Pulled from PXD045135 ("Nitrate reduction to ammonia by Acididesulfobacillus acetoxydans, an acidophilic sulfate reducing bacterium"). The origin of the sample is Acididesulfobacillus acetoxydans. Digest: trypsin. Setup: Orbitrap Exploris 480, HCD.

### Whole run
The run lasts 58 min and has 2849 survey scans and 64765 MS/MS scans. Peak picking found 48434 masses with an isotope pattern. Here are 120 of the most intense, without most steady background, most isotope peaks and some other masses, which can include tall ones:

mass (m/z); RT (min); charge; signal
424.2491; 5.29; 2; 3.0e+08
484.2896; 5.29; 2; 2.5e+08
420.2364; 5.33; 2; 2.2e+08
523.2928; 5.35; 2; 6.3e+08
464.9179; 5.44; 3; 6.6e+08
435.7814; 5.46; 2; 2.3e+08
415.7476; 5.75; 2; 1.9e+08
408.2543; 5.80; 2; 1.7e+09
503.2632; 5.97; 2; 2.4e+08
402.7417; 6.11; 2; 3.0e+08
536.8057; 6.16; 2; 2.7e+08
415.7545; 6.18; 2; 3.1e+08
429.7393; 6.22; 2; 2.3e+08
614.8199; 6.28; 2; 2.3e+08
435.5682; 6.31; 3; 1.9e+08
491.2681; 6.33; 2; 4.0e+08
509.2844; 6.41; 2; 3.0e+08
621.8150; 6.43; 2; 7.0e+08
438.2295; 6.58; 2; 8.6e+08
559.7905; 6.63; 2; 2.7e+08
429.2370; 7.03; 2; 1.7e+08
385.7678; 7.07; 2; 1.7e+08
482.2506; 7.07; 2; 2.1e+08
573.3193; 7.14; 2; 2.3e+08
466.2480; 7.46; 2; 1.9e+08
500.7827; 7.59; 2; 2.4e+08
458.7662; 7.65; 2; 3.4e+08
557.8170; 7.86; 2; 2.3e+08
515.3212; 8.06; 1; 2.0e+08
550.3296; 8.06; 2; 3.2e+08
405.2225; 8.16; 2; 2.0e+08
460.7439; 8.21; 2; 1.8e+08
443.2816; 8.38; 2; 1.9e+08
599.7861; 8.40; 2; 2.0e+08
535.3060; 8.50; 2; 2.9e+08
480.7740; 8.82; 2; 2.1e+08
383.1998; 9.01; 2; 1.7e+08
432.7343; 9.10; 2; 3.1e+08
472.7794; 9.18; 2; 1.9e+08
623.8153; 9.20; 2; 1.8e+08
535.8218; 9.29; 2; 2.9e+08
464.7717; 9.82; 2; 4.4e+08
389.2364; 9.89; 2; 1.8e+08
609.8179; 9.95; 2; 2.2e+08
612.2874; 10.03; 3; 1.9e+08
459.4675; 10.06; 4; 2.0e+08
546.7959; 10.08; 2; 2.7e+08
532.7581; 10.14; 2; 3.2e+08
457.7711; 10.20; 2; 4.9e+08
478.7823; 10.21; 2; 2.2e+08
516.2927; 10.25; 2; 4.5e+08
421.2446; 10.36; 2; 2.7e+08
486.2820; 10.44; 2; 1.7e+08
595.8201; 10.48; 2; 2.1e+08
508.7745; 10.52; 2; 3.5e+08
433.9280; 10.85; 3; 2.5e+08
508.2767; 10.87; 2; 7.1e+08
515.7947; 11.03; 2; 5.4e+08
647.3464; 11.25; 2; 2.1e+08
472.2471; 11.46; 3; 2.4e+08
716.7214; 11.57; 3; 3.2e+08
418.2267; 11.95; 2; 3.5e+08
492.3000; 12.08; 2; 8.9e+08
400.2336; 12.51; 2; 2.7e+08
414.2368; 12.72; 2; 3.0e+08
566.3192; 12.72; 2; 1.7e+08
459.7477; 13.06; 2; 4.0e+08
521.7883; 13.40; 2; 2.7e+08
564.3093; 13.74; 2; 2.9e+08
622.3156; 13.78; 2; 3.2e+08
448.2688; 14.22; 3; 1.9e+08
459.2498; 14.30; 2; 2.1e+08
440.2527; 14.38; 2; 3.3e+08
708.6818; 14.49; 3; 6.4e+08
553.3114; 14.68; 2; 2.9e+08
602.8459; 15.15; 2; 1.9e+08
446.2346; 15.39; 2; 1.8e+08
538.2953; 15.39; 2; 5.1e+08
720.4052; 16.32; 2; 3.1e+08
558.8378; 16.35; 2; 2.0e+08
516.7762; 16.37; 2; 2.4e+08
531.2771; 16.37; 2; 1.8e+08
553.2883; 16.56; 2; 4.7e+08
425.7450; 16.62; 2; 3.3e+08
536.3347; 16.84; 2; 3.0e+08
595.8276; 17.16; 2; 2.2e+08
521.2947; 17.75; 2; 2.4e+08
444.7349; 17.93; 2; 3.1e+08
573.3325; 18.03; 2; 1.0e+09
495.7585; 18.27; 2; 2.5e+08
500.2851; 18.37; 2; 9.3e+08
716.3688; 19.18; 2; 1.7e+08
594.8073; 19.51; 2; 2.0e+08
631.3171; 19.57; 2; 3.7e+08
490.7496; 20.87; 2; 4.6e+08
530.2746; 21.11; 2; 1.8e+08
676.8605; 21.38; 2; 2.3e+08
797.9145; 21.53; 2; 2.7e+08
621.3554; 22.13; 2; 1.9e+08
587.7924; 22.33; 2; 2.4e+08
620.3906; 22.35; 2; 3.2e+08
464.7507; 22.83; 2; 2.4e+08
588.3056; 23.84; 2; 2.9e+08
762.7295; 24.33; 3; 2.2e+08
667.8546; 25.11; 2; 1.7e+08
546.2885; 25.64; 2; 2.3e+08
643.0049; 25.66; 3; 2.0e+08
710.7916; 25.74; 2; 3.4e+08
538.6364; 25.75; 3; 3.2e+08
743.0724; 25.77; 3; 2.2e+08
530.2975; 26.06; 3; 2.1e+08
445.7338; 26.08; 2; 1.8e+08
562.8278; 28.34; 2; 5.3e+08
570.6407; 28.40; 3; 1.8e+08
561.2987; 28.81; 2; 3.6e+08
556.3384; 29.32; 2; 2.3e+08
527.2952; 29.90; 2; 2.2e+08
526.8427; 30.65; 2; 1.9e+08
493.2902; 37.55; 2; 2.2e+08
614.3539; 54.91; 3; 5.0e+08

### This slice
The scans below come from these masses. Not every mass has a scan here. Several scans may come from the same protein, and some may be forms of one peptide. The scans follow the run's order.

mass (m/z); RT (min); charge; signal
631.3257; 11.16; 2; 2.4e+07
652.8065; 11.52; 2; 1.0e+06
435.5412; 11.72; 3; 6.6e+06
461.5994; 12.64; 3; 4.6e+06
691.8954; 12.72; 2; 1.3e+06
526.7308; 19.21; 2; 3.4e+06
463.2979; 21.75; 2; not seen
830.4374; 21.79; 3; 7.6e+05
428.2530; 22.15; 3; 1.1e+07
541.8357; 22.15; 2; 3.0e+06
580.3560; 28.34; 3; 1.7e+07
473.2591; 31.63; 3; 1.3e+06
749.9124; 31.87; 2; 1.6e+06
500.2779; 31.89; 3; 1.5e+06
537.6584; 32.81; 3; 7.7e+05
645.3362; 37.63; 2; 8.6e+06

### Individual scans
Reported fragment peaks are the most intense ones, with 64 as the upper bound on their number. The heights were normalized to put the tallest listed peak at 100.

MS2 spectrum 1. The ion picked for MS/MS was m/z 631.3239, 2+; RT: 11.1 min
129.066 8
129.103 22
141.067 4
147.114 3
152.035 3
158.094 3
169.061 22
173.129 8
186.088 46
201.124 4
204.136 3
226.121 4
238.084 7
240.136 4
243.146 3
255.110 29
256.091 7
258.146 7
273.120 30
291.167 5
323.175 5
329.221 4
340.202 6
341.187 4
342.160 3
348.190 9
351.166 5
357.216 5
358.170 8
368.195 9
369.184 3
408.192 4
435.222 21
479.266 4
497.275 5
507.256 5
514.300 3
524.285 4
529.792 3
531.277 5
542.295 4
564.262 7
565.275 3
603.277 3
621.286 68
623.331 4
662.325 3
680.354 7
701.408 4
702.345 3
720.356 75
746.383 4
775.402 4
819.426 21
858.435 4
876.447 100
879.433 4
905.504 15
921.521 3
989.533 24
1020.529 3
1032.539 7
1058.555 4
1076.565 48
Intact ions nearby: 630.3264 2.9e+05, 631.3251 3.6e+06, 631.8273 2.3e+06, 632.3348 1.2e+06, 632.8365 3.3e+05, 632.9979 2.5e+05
Putative IDs:
1. GQSLGVVGESGSGK [99%]
Protein: ABC transporter (DEACI_2836, A0A8S0VXQ4)
Annotated peaks: 147.114 y1; 204.136 y2; 291.167 y3; 348.190 y4; 435.222 y5; 564.262 y6; 621.286 y7; 720.356 y8; 819.426 y9; 876.447 y10; 989.533 y11; 1076.565 y12; 186.088 b2; 273.120 b3; 542.295 b6; 129.103 y1-18; 603.277 y7-18; 702.345 y8-18; 858.435 y10-18; 1058.555 y12-18; 169.061 b2-17; 255.110 b3-18; 256.091 b3-17; 368.195 b4-18; 524.285 b6-18; 158.094 a2; 514.300 a6; 173.129 internal SL-28; 201.124 internal SL; 240.136 internal SLG-18; 258.146 internal SLG; 357.216 internal SLGV
Another precursor seems to contribute: TKSGIIMPDTAK, charge 2, m/z 631.35; its peaks: 531.277 y5; 662.325 y6; 775.402 y7; 1032.539 y10

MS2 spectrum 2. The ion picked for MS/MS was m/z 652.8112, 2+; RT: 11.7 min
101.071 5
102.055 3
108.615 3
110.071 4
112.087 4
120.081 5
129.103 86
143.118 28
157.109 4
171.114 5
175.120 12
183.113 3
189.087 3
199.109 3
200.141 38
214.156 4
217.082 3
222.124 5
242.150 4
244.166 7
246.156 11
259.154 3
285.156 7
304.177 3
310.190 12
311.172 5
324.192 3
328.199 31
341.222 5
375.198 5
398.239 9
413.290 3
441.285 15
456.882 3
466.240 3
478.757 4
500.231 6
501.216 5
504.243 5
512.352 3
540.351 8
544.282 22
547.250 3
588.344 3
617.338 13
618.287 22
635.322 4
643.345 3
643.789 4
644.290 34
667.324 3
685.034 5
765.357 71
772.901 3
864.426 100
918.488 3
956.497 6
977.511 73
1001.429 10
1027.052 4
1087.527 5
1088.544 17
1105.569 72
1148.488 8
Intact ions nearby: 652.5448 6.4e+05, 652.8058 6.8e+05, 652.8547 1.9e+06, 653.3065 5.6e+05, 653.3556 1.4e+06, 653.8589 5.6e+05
Putative IDs:
1. RFPHEMSGGMR [90%]
Protein: ABC transporter (DEACI_2836, A0A8S0VXQ4)
Annotated peaks: 175.120 y1; 1001.429 y9; 501.216 y9^2+; 1148.488 y10; 304.177 b2; 667.324 b5; 500.231 b9^2+; 157.109 y1-18; 643.789 p-18^2+; 644.290 p-17^2+; 102.055 imm. E; 110.071 imm. H; 112.087 imm. R-17; 120.081 imm. F
Another precursor seems to contribute: AKQIVFNEEAR, charge 2, m/z 652.86; its peaks: 200.141 b2; 246.156 y2; 328.199 b3; 375.198 y3; 441.285 b4; 504.243 y4; 540.351 b5; 618.287 y5; 765.357 y6; 864.426 y7; 977.511 y8; 1105.569 y9

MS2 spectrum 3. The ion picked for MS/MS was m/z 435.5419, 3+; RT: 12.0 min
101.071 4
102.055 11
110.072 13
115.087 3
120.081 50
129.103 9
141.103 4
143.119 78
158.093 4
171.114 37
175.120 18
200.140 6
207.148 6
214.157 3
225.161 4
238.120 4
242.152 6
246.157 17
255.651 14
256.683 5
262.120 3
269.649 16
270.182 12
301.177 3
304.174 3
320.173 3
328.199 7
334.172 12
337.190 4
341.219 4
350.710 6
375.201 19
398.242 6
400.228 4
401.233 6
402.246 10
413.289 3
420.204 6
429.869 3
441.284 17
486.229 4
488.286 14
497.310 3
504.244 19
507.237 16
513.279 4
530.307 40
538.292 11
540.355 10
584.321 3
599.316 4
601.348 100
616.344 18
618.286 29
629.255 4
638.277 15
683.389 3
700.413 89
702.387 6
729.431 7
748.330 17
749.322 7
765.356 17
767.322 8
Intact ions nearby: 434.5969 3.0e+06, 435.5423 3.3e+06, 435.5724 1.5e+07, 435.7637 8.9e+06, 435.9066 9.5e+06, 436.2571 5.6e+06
Putative IDs:
1. RFPHEMSGGMR [99%]
Protein: ABC transporter (DEACI_2836, A0A8S0VXQ4)
Annotated peaks: 175.120 y1; 420.204 y4; 507.237 y5; 638.277 y6; 767.322 y7; 401.233 b3; 538.292 b4; 269.649 b4^2+; 334.172 b5^2+; 158.093 y1-17; 102.055 imm. E; 110.072 imm. H; 120.081 imm. F
Another precursor seems to contribute: AKQIVFNEEAR, charge 3, m/z 435.57; its peaks: 200.140 b2; 246.157 y2; 328.199 b3; 375.201 y3; 441.284 b4; 504.244 y4; 540.355 b5; 618.286 y5; 765.356 y6

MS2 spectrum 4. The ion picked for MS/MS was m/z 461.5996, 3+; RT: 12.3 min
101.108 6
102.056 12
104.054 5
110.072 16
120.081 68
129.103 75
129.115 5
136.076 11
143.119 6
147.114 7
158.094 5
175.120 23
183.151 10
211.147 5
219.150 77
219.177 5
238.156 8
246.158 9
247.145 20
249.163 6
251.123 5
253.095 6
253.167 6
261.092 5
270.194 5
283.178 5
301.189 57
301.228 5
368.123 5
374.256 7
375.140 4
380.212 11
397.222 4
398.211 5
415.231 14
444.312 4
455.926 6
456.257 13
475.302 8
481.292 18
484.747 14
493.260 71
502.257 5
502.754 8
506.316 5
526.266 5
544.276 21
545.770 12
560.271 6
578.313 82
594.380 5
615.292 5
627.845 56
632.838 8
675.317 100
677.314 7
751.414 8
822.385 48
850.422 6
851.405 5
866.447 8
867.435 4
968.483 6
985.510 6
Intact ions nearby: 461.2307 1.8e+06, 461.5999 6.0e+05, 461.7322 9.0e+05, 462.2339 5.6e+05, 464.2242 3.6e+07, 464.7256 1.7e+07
Putative IDs:
1. KVGIPEAEDRIR [99%]
Protein: ABC transporter (DEACI_2836, A0A8S0VXQ4)
Annotated peaks: 175.120 y1; 444.312 y3; 380.212 y6^2+; 985.510 y8; 493.260 y8^2+; 578.313 y10^2+; 627.845 y11^2+; 158.094 y1-17; 270.194 y2-18; 968.483 y8-17; 484.747 y8-17^2+; 211.147 b2-17; 101.108 a1; 455.926 p-17^3+; 102.056 imm. E; 129.115 imm. R
Another precursor seems to contribute: VFMENPGK, charge 2, m/z 461.23; its peaks: 147.114 y1; 247.145 b2; 301.189 y3; 415.231 y4; 544.276 y5; 675.317 y6; 822.385 y7

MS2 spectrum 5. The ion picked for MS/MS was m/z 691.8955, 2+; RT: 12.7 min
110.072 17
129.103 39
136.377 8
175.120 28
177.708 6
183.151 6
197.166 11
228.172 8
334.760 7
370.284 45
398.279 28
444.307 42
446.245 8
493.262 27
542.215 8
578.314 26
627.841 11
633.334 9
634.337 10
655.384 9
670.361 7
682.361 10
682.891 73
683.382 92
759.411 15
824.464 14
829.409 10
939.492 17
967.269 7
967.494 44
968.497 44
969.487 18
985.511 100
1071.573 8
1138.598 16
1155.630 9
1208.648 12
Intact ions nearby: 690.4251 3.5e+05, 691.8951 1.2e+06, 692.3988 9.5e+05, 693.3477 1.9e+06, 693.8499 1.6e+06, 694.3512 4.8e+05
Same neutral mass as scan 4, at another charge and at about the same time. The peaks in common include scan 4's y1, y3, y8, y8^2+, y10^2+ and y11^2+.
Putative IDs:
1. KVGIPEAEDRIR [99%]
Protein: ABC transporter (DEACI_2836, A0A8S0VXQ4)
Annotated peaks: 175.120 y1; 444.307 y3; 759.411 y6; 985.511 y8; 493.262 y8^2+; 1155.630 y10; 578.314 y10^2+; 627.841 y11^2+; 228.172 b2; 398.279 b4; 824.464 b8; 939.492 b9; 1208.648 b11; 670.361 y5-18; 967.494 y8-18; 968.497 y8-17; 1138.598 y10-17; 370.284 a4; 682.891 p-18^2+; 683.382 p-17^2+; 542.215 internal PEAED

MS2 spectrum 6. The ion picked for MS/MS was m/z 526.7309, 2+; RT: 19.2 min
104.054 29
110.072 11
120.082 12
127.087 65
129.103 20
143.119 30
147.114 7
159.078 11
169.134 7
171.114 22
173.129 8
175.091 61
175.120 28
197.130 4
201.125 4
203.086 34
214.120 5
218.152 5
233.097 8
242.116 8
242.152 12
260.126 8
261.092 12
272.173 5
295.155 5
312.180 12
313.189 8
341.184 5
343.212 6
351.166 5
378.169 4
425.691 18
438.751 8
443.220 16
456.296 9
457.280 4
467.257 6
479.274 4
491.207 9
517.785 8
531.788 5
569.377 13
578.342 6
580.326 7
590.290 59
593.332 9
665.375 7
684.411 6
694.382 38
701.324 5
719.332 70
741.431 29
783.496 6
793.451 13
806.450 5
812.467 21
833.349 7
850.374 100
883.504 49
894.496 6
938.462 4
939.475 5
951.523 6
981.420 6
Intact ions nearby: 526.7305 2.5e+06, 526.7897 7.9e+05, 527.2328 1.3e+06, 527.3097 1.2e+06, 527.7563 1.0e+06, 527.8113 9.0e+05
Putative IDs:
1. AMMEFMHR [99%]
Protein: Urocanate hydratase (DEACI_0868, A0A8S0XAP9)
Annotated peaks: 175.120 y1; 312.180 y2; 443.220 y3; 590.290 y4; 719.332 y5; 850.374 y6; 425.691 y6^2+; 981.420 y7; 491.207 y7^2+; 203.086 b2; 295.155 y2-17; 701.324 y5-18; 351.166 y5-18^2+; 833.349 y6-17; 175.091 a2; 233.097 internal ME-28; 261.092 internal ME; 104.054 imm. M; 110.072 imm. H; 120.082 imm. F
Another precursor seems to contribute: AVAAGDILAPR, charge 2, m/z 527.31; its peaks: 171.114 b2; 242.152 b3; 272.173 y2; 313.189 b4; 343.212 y3; 456.296 y4; 569.377 y5; 684.411 y6; 741.431 y7; 812.467 y8; 883.504 y9

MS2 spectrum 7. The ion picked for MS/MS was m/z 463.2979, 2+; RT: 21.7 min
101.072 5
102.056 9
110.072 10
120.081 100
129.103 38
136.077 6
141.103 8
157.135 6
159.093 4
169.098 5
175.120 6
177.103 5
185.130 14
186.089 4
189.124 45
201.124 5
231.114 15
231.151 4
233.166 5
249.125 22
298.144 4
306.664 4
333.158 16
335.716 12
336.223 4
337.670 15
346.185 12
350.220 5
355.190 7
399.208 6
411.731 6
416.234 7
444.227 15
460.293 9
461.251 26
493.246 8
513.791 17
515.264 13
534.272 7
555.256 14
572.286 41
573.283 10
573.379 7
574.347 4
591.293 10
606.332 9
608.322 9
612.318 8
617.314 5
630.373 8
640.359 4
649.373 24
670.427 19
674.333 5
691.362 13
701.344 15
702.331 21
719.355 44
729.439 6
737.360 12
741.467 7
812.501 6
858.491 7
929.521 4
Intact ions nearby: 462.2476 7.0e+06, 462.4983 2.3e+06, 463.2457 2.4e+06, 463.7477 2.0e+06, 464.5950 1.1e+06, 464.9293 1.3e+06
Putative IDs:
1. LAAPLALTR [90%]
Protein: Urocanate hydratase (DEACI_0868, A0A8S0XAP9)
Annotated peaks: 175.120 y1; 460.293 y4; 573.379 y5; 670.427 y6; 335.716 y6^2+; 741.467 y7; 812.501 y8; 185.130 b2; 157.135 a2
Another precursor seems to contribute: VIHFDVDPAEVNKNVR, charge 4, m/z 463.75; its peaks: 350.220 b3; 612.318 b5; 630.373 y5; 729.439 y6; 858.491 y7; 929.521 y8

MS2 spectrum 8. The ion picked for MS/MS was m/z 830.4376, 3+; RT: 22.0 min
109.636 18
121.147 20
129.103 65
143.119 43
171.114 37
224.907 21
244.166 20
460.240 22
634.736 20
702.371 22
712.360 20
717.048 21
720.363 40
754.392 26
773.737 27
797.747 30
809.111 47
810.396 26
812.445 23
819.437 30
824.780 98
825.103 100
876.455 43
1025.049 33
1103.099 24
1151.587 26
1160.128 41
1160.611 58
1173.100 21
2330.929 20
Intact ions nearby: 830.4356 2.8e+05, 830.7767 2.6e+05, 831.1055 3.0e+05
Relative to scan 1, the neutral mass is about 1227.66 Da heavier. Recurring here: scan 1's y8, y9 and y10.
Putative IDs:
1. AVNGVNFRLEKGQSLGVVGESGSGK [90%]
Protein: ABC transporter (DEACI_2836, A0A8S0VXQ4)
Annotated peaks: 720.363 y8; 819.437 y9; 876.455 y10; 1025.049 y20^2+; 1103.099 y22^2+; 1160.128 y23^2+; 171.114 b2; 702.371 b7; 129.103 y1-18; 1151.587 y23-17^2+; 143.119 a2; 824.780 p-17^3+

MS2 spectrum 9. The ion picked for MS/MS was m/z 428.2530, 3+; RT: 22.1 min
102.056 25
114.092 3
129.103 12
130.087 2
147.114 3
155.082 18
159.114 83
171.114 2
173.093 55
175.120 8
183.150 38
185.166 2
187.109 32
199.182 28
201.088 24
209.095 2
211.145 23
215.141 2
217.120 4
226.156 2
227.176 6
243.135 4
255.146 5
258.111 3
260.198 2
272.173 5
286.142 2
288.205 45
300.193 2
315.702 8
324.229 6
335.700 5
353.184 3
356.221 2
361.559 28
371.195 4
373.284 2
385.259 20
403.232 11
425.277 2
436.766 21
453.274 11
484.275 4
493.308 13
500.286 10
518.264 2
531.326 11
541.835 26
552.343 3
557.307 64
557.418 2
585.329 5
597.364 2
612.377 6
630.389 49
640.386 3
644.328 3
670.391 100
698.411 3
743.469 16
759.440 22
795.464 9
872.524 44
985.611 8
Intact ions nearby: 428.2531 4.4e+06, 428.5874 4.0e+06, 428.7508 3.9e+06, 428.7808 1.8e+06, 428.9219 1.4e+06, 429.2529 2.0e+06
Putative IDs:
1. AEPILEVKDLR [99%]
Protein: ABC transporter (DEACI_2836, A0A8S0VXQ4)
Annotated peaks: 175.120 y1; 288.205 y2; 403.232 y3; 531.326 y4; 315.702 y5^2+; 759.440 y6; 872.524 y7; 436.766 y7^2+; 985.611 y8; 493.308 y8^2+; 541.835 y9^2+; 361.559 y9^3+; 201.088 b2; 173.093 a2; 324.229 internal PIL; 356.221 internal ILE; 453.274 internal EPIL; 552.343 internal PILEV; 102.056 imm. E

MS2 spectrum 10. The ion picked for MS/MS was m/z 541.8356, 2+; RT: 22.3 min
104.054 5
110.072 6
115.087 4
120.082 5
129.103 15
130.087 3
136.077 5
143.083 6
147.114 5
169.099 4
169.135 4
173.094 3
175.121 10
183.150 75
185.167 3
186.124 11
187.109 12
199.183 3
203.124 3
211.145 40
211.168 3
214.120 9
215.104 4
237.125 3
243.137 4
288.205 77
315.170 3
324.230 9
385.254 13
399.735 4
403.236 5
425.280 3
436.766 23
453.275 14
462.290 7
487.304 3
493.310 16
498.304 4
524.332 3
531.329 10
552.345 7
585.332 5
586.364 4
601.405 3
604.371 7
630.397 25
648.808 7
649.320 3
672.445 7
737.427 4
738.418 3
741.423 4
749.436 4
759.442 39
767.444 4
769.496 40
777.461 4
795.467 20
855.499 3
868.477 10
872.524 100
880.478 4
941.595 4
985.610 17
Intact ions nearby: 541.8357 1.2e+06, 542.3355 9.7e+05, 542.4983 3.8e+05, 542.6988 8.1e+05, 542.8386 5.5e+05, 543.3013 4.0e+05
Relative to scan 9, the neutral mass is about 200.08 Da lighter. The two peak together, so the shorter may have broken off the longer in the ion source. Recurring here: scan 9's y2, y3, y4, y6, y7, y7^2+, y8 and y8^2+.
Putative IDs:
1. PILEVKDLR [99%]
Protein: ABC transporter (DEACI_2836, A0A8S0VXQ4)
Annotated peaks: 175.121 y1; 288.205 y2; 403.236 y3; 531.329 y4; 630.397 y5; 759.442 y6; 872.524 y7; 436.766 y7^2+; 985.610 y8; 493.310 y8^2+; 211.145 b2; 324.230 b3; 453.275 b4; 552.345 b5; 795.467 b7; 741.423 y6-18; 855.499 y7-17; 777.461 b7-18; 183.150 a2; 425.280 a4; 243.137 internal LE

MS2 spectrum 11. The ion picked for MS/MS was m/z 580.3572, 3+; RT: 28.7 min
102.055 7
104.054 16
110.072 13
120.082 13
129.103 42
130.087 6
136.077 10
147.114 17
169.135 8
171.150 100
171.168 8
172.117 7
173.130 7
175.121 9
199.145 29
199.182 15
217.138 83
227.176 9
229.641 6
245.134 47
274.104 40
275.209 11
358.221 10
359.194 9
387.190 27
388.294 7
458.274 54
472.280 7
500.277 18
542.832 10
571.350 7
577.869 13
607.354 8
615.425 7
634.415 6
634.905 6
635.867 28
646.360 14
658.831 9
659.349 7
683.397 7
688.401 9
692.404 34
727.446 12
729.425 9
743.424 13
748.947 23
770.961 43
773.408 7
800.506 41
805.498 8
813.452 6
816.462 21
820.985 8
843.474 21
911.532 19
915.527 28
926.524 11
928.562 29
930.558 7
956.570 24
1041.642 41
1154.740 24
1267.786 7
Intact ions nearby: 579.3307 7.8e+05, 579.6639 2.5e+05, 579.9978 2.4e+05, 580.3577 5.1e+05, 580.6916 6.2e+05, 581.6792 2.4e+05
Putative IDs:
1. VVSGEILLQGQNLLKK [99%]
Protein: ABC transporter (DEACI_2836, A0A8S0VXQ4)
Annotated peaks: 147.114 y1; 275.209 y2; 388.294 y3; 615.425 y5; 800.506 y7; 928.562 y8; 1041.642 y9; 1154.740 y10; 577.869 y10^2+; 634.415 y11^2+; 727.446 y13^2+; 770.961 y14^2+; 199.145 b2; 129.103 y1-18; 130.087 y1-17; 911.532 y8-17; 171.150 a2; 274.104 internal SGE; 387.190 internal SGEI; 102.055 imm. E
Another precursor seems to contribute: MLIIGEKLNSAIPSVR, charge 3, m/z 581.01; its peaks: 175.121 y1; 245.134 b2; 358.221 b3; 458.274 y4; 729.425 y7; 843.474 y8

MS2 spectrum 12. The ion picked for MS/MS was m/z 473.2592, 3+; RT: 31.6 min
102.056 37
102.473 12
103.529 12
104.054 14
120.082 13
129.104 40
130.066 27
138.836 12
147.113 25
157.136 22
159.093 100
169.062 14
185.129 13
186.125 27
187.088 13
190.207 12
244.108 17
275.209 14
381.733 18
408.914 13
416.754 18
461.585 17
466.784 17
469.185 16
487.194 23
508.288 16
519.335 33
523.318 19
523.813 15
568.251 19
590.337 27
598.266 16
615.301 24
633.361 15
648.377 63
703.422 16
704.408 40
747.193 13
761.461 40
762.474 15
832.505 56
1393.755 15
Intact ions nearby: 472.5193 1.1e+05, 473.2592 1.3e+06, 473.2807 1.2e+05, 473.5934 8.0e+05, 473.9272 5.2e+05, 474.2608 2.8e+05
Putative IDs:
1. EGWNVALEMLKK [99%]
Protein: ABC transporter (DEACI_2836, A0A8S0VXQ4)
Annotated peaks: 147.113 y1; 275.209 y2; 519.335 y4; 648.377 y5; 761.461 y6; 832.505 y7; 416.754 y7^2+; 487.194 b4; 129.104 y1-18; 169.062 b2-18; 469.185 b4-18; 568.251 b5-18; 102.056 a1; 157.136 internal AL-28; 185.129 internal AL; 244.108 internal GW; 104.054 imm. M; 159.093 imm. W

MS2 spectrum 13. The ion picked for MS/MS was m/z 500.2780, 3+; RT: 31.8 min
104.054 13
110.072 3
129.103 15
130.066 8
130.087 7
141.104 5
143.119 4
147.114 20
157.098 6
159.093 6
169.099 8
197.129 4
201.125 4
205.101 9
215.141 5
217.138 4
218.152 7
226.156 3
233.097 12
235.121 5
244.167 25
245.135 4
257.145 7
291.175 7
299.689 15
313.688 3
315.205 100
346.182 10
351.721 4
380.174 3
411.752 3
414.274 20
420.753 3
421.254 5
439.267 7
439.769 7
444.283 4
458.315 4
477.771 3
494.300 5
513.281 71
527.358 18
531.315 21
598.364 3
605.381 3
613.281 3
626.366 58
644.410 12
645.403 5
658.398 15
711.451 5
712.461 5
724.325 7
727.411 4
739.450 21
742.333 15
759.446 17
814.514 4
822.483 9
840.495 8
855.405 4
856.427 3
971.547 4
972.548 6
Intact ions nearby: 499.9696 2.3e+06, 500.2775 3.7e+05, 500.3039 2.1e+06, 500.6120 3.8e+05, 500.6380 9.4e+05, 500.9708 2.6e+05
Putative IDs:
1. HPYTWGLLSSLPK [99%]
Protein: ABC transporter (DEACI_2836, A0A8S0VXQ4)
Annotated peaks: 147.114 y1; 244.167 y2; 444.283 y4; 531.315 y5; 644.410 y6; 814.514 y8; 235.121 b2; 742.333 b6; 855.405 b7; 129.103 y1-18; 130.087 y1-17; 226.156 y2-18; 380.174 b3-18; 724.325 b6-18; 110.072 imm. H; 159.093 imm. W
Another precursor seems to contribute: LRQDILTMLVPAK, charge 3, m/z 499.97; its peaks: 218.152 y2; 315.205 y3; 414.274 y4; 513.281 b4; 527.358 y5; 626.366 b5; 658.398 y6; 739.450 b6; 759.446 y7; 840.495 b7

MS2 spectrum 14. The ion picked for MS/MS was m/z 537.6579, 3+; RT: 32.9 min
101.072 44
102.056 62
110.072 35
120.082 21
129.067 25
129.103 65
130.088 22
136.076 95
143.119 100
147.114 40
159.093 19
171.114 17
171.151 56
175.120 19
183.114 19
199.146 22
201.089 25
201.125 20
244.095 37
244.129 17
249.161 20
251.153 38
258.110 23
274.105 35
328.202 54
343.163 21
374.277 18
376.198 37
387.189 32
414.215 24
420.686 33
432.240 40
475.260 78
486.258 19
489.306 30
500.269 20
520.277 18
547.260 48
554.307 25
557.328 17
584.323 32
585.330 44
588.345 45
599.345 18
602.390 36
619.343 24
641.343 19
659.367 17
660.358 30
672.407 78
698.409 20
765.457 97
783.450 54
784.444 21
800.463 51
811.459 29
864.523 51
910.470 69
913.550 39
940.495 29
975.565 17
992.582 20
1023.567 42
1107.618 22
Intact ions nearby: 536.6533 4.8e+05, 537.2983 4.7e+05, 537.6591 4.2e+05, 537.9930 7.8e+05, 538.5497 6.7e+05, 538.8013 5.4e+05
Compared with scan 11, the neutral mass is about 128.10 Da lighter. The peaks in common include scan 11's b2 and y1. Moved by the same mass: scan 11's y7 to 672.407 (y6 here), y8 to 800.463 (y7 here), y9 to 913.550 (y8 here).
Putative IDs:
1. VVSGEILLQGQNLLK [90%]
Protein: ABC transporter (DEACI_2836, A0A8S0VXQ4)
Annotated peaks: 147.114 y1; 672.407 y6; 800.463 y7; 913.550 y8; 199.146 b2; 585.330 b6; 698.409 b7; 129.103 y1-18; 130.088 y1-17; 783.450 y7-17; 1107.618 b11-17; 171.151 a2; 557.328 a6; 101.072 imm. Q; 102.056 imm. E
Another precursor seems to contribute: GLLHYVGAEVDQVYLDKVK, charge 4, m/z 537.30; its peaks: 171.114 b2; 374.277 y3; 489.306 y4; 584.323 b5; 602.390 y5; 765.457 y6; 864.523 y7; 940.495 b9; 992.582 y8

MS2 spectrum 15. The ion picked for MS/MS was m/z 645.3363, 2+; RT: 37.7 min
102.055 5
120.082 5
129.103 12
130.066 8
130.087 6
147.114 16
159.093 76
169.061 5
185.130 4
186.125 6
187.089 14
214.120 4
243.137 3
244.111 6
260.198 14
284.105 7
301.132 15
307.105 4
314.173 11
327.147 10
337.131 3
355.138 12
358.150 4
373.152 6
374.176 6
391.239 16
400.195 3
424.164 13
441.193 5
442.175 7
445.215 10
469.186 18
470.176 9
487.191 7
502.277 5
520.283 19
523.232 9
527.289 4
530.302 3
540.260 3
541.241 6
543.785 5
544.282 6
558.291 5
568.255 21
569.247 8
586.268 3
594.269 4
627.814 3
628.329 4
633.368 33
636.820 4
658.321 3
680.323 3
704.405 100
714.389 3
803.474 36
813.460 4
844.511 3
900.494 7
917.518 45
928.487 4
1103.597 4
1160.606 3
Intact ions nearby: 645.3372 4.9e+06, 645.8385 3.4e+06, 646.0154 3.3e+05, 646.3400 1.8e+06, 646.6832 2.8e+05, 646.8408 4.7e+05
Against scan 12, this peptide measures about 128.10 Da lighter. Recurring here: scan 12's y1. Shifted by that mass: that scan's y4 to 391.239 (y3 here), y5 to 520.283 (y4 here), y6 to 633.368 (y5 here), y7 to 704.405 (y6 here).
Putative IDs:
1. EGWNVALEMLK [99%]
Protein: ABC transporter (DEACI_2836, A0A8S0VXQ4)
Annotated peaks: 147.114 y1; 260.198 y2; 391.239 y3; 520.283 y4; 633.368 y5; 704.405 y6; 803.474 y7; 917.518 y8; 1103.597 y9; 373.152 b3; 586.268 b5; 129.103 y1-18; 130.087 y1-17; 502.277 y4-18; 900.494 y8-17; 543.785 y9-17^2+; 169.061 b2-18; 469.186 b4-18; 568.255 b5-18; 102.055 a1; 636.820 p-17^2+; 185.130 internal AL; 186.125 internal NV-28; 214.120 internal NV; 243.137 internal LE; 244.111 internal GW; 301.132 internal WN; 314.173 internal ALE; 374.176 internal LEM; 445.215 internal ALEM; 159.093 imm. W; 544.282 y9-17^2+ 13C

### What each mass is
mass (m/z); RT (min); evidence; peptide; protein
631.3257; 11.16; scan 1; GQSLGVVGESGSGK; ABC transporter (A0A8S0VXQ4)
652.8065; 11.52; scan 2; RFPHEMSGGMR; ABC transporter (A0A8S0VXQ4)
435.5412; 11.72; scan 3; RFPHEMSGGMR; ABC transporter (A0A8S0VXQ4)
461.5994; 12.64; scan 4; KVGIPEAEDRIR; ABC transporter (A0A8S0VXQ4)
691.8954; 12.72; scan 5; KVGIPEAEDRIR; ABC transporter (A0A8S0VXQ4)
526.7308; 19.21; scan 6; AMMEFMHR; Urocanate hydratase (A0A8S0XAP9)
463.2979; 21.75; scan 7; LAAPLALTR; Urocanate hydratase (A0A8S0XAP9)
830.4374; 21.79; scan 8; AVNGVNFRLEKGQSLGVVGESGSGK; ABC transporter (A0A8S0VXQ4)
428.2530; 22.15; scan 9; AEPILEVKDLR; ABC transporter (A0A8S0VXQ4)
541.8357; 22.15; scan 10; PILEVKDLR; ABC transporter (A0A8S0VXQ4)
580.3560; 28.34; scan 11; VVSGEILLQGQNLLKK; ABC transporter (A0A8S0VXQ4)
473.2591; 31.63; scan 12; EGWNVALEMLKK; ABC transporter (A0A8S0VXQ4)
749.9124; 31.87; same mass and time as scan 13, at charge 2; HPYTWGLLSSLPK; ABC transporter (A0A8S0VXQ4)
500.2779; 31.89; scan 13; HPYTWGLLSSLPK; ABC transporter (A0A8S0VXQ4)
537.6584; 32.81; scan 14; VVSGEILLQGQNLLK; ABC transporter (A0A8S0VXQ4)
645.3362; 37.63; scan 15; EGWNVALEMLK; ABC transporter (A0A8S0VXQ4)

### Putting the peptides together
- Scans 1, 2, 3, 4, 5, 8, 9, 10, 11, 12, 13, 14 and 15: 11 peptides of ABC transporter (DEACI_2836, A0A8S0VXQ4). These scans cover residues 2-12, 24-48, 65-80, 128-161 and 249-261 of its 323 residues.
- Scans 6 and 7: 2 peptides of Urocanate hydratase (DEACI_0868, A0A8S0XAP9). These scans cover residues 279-286 and 404-412 of its 521 residues.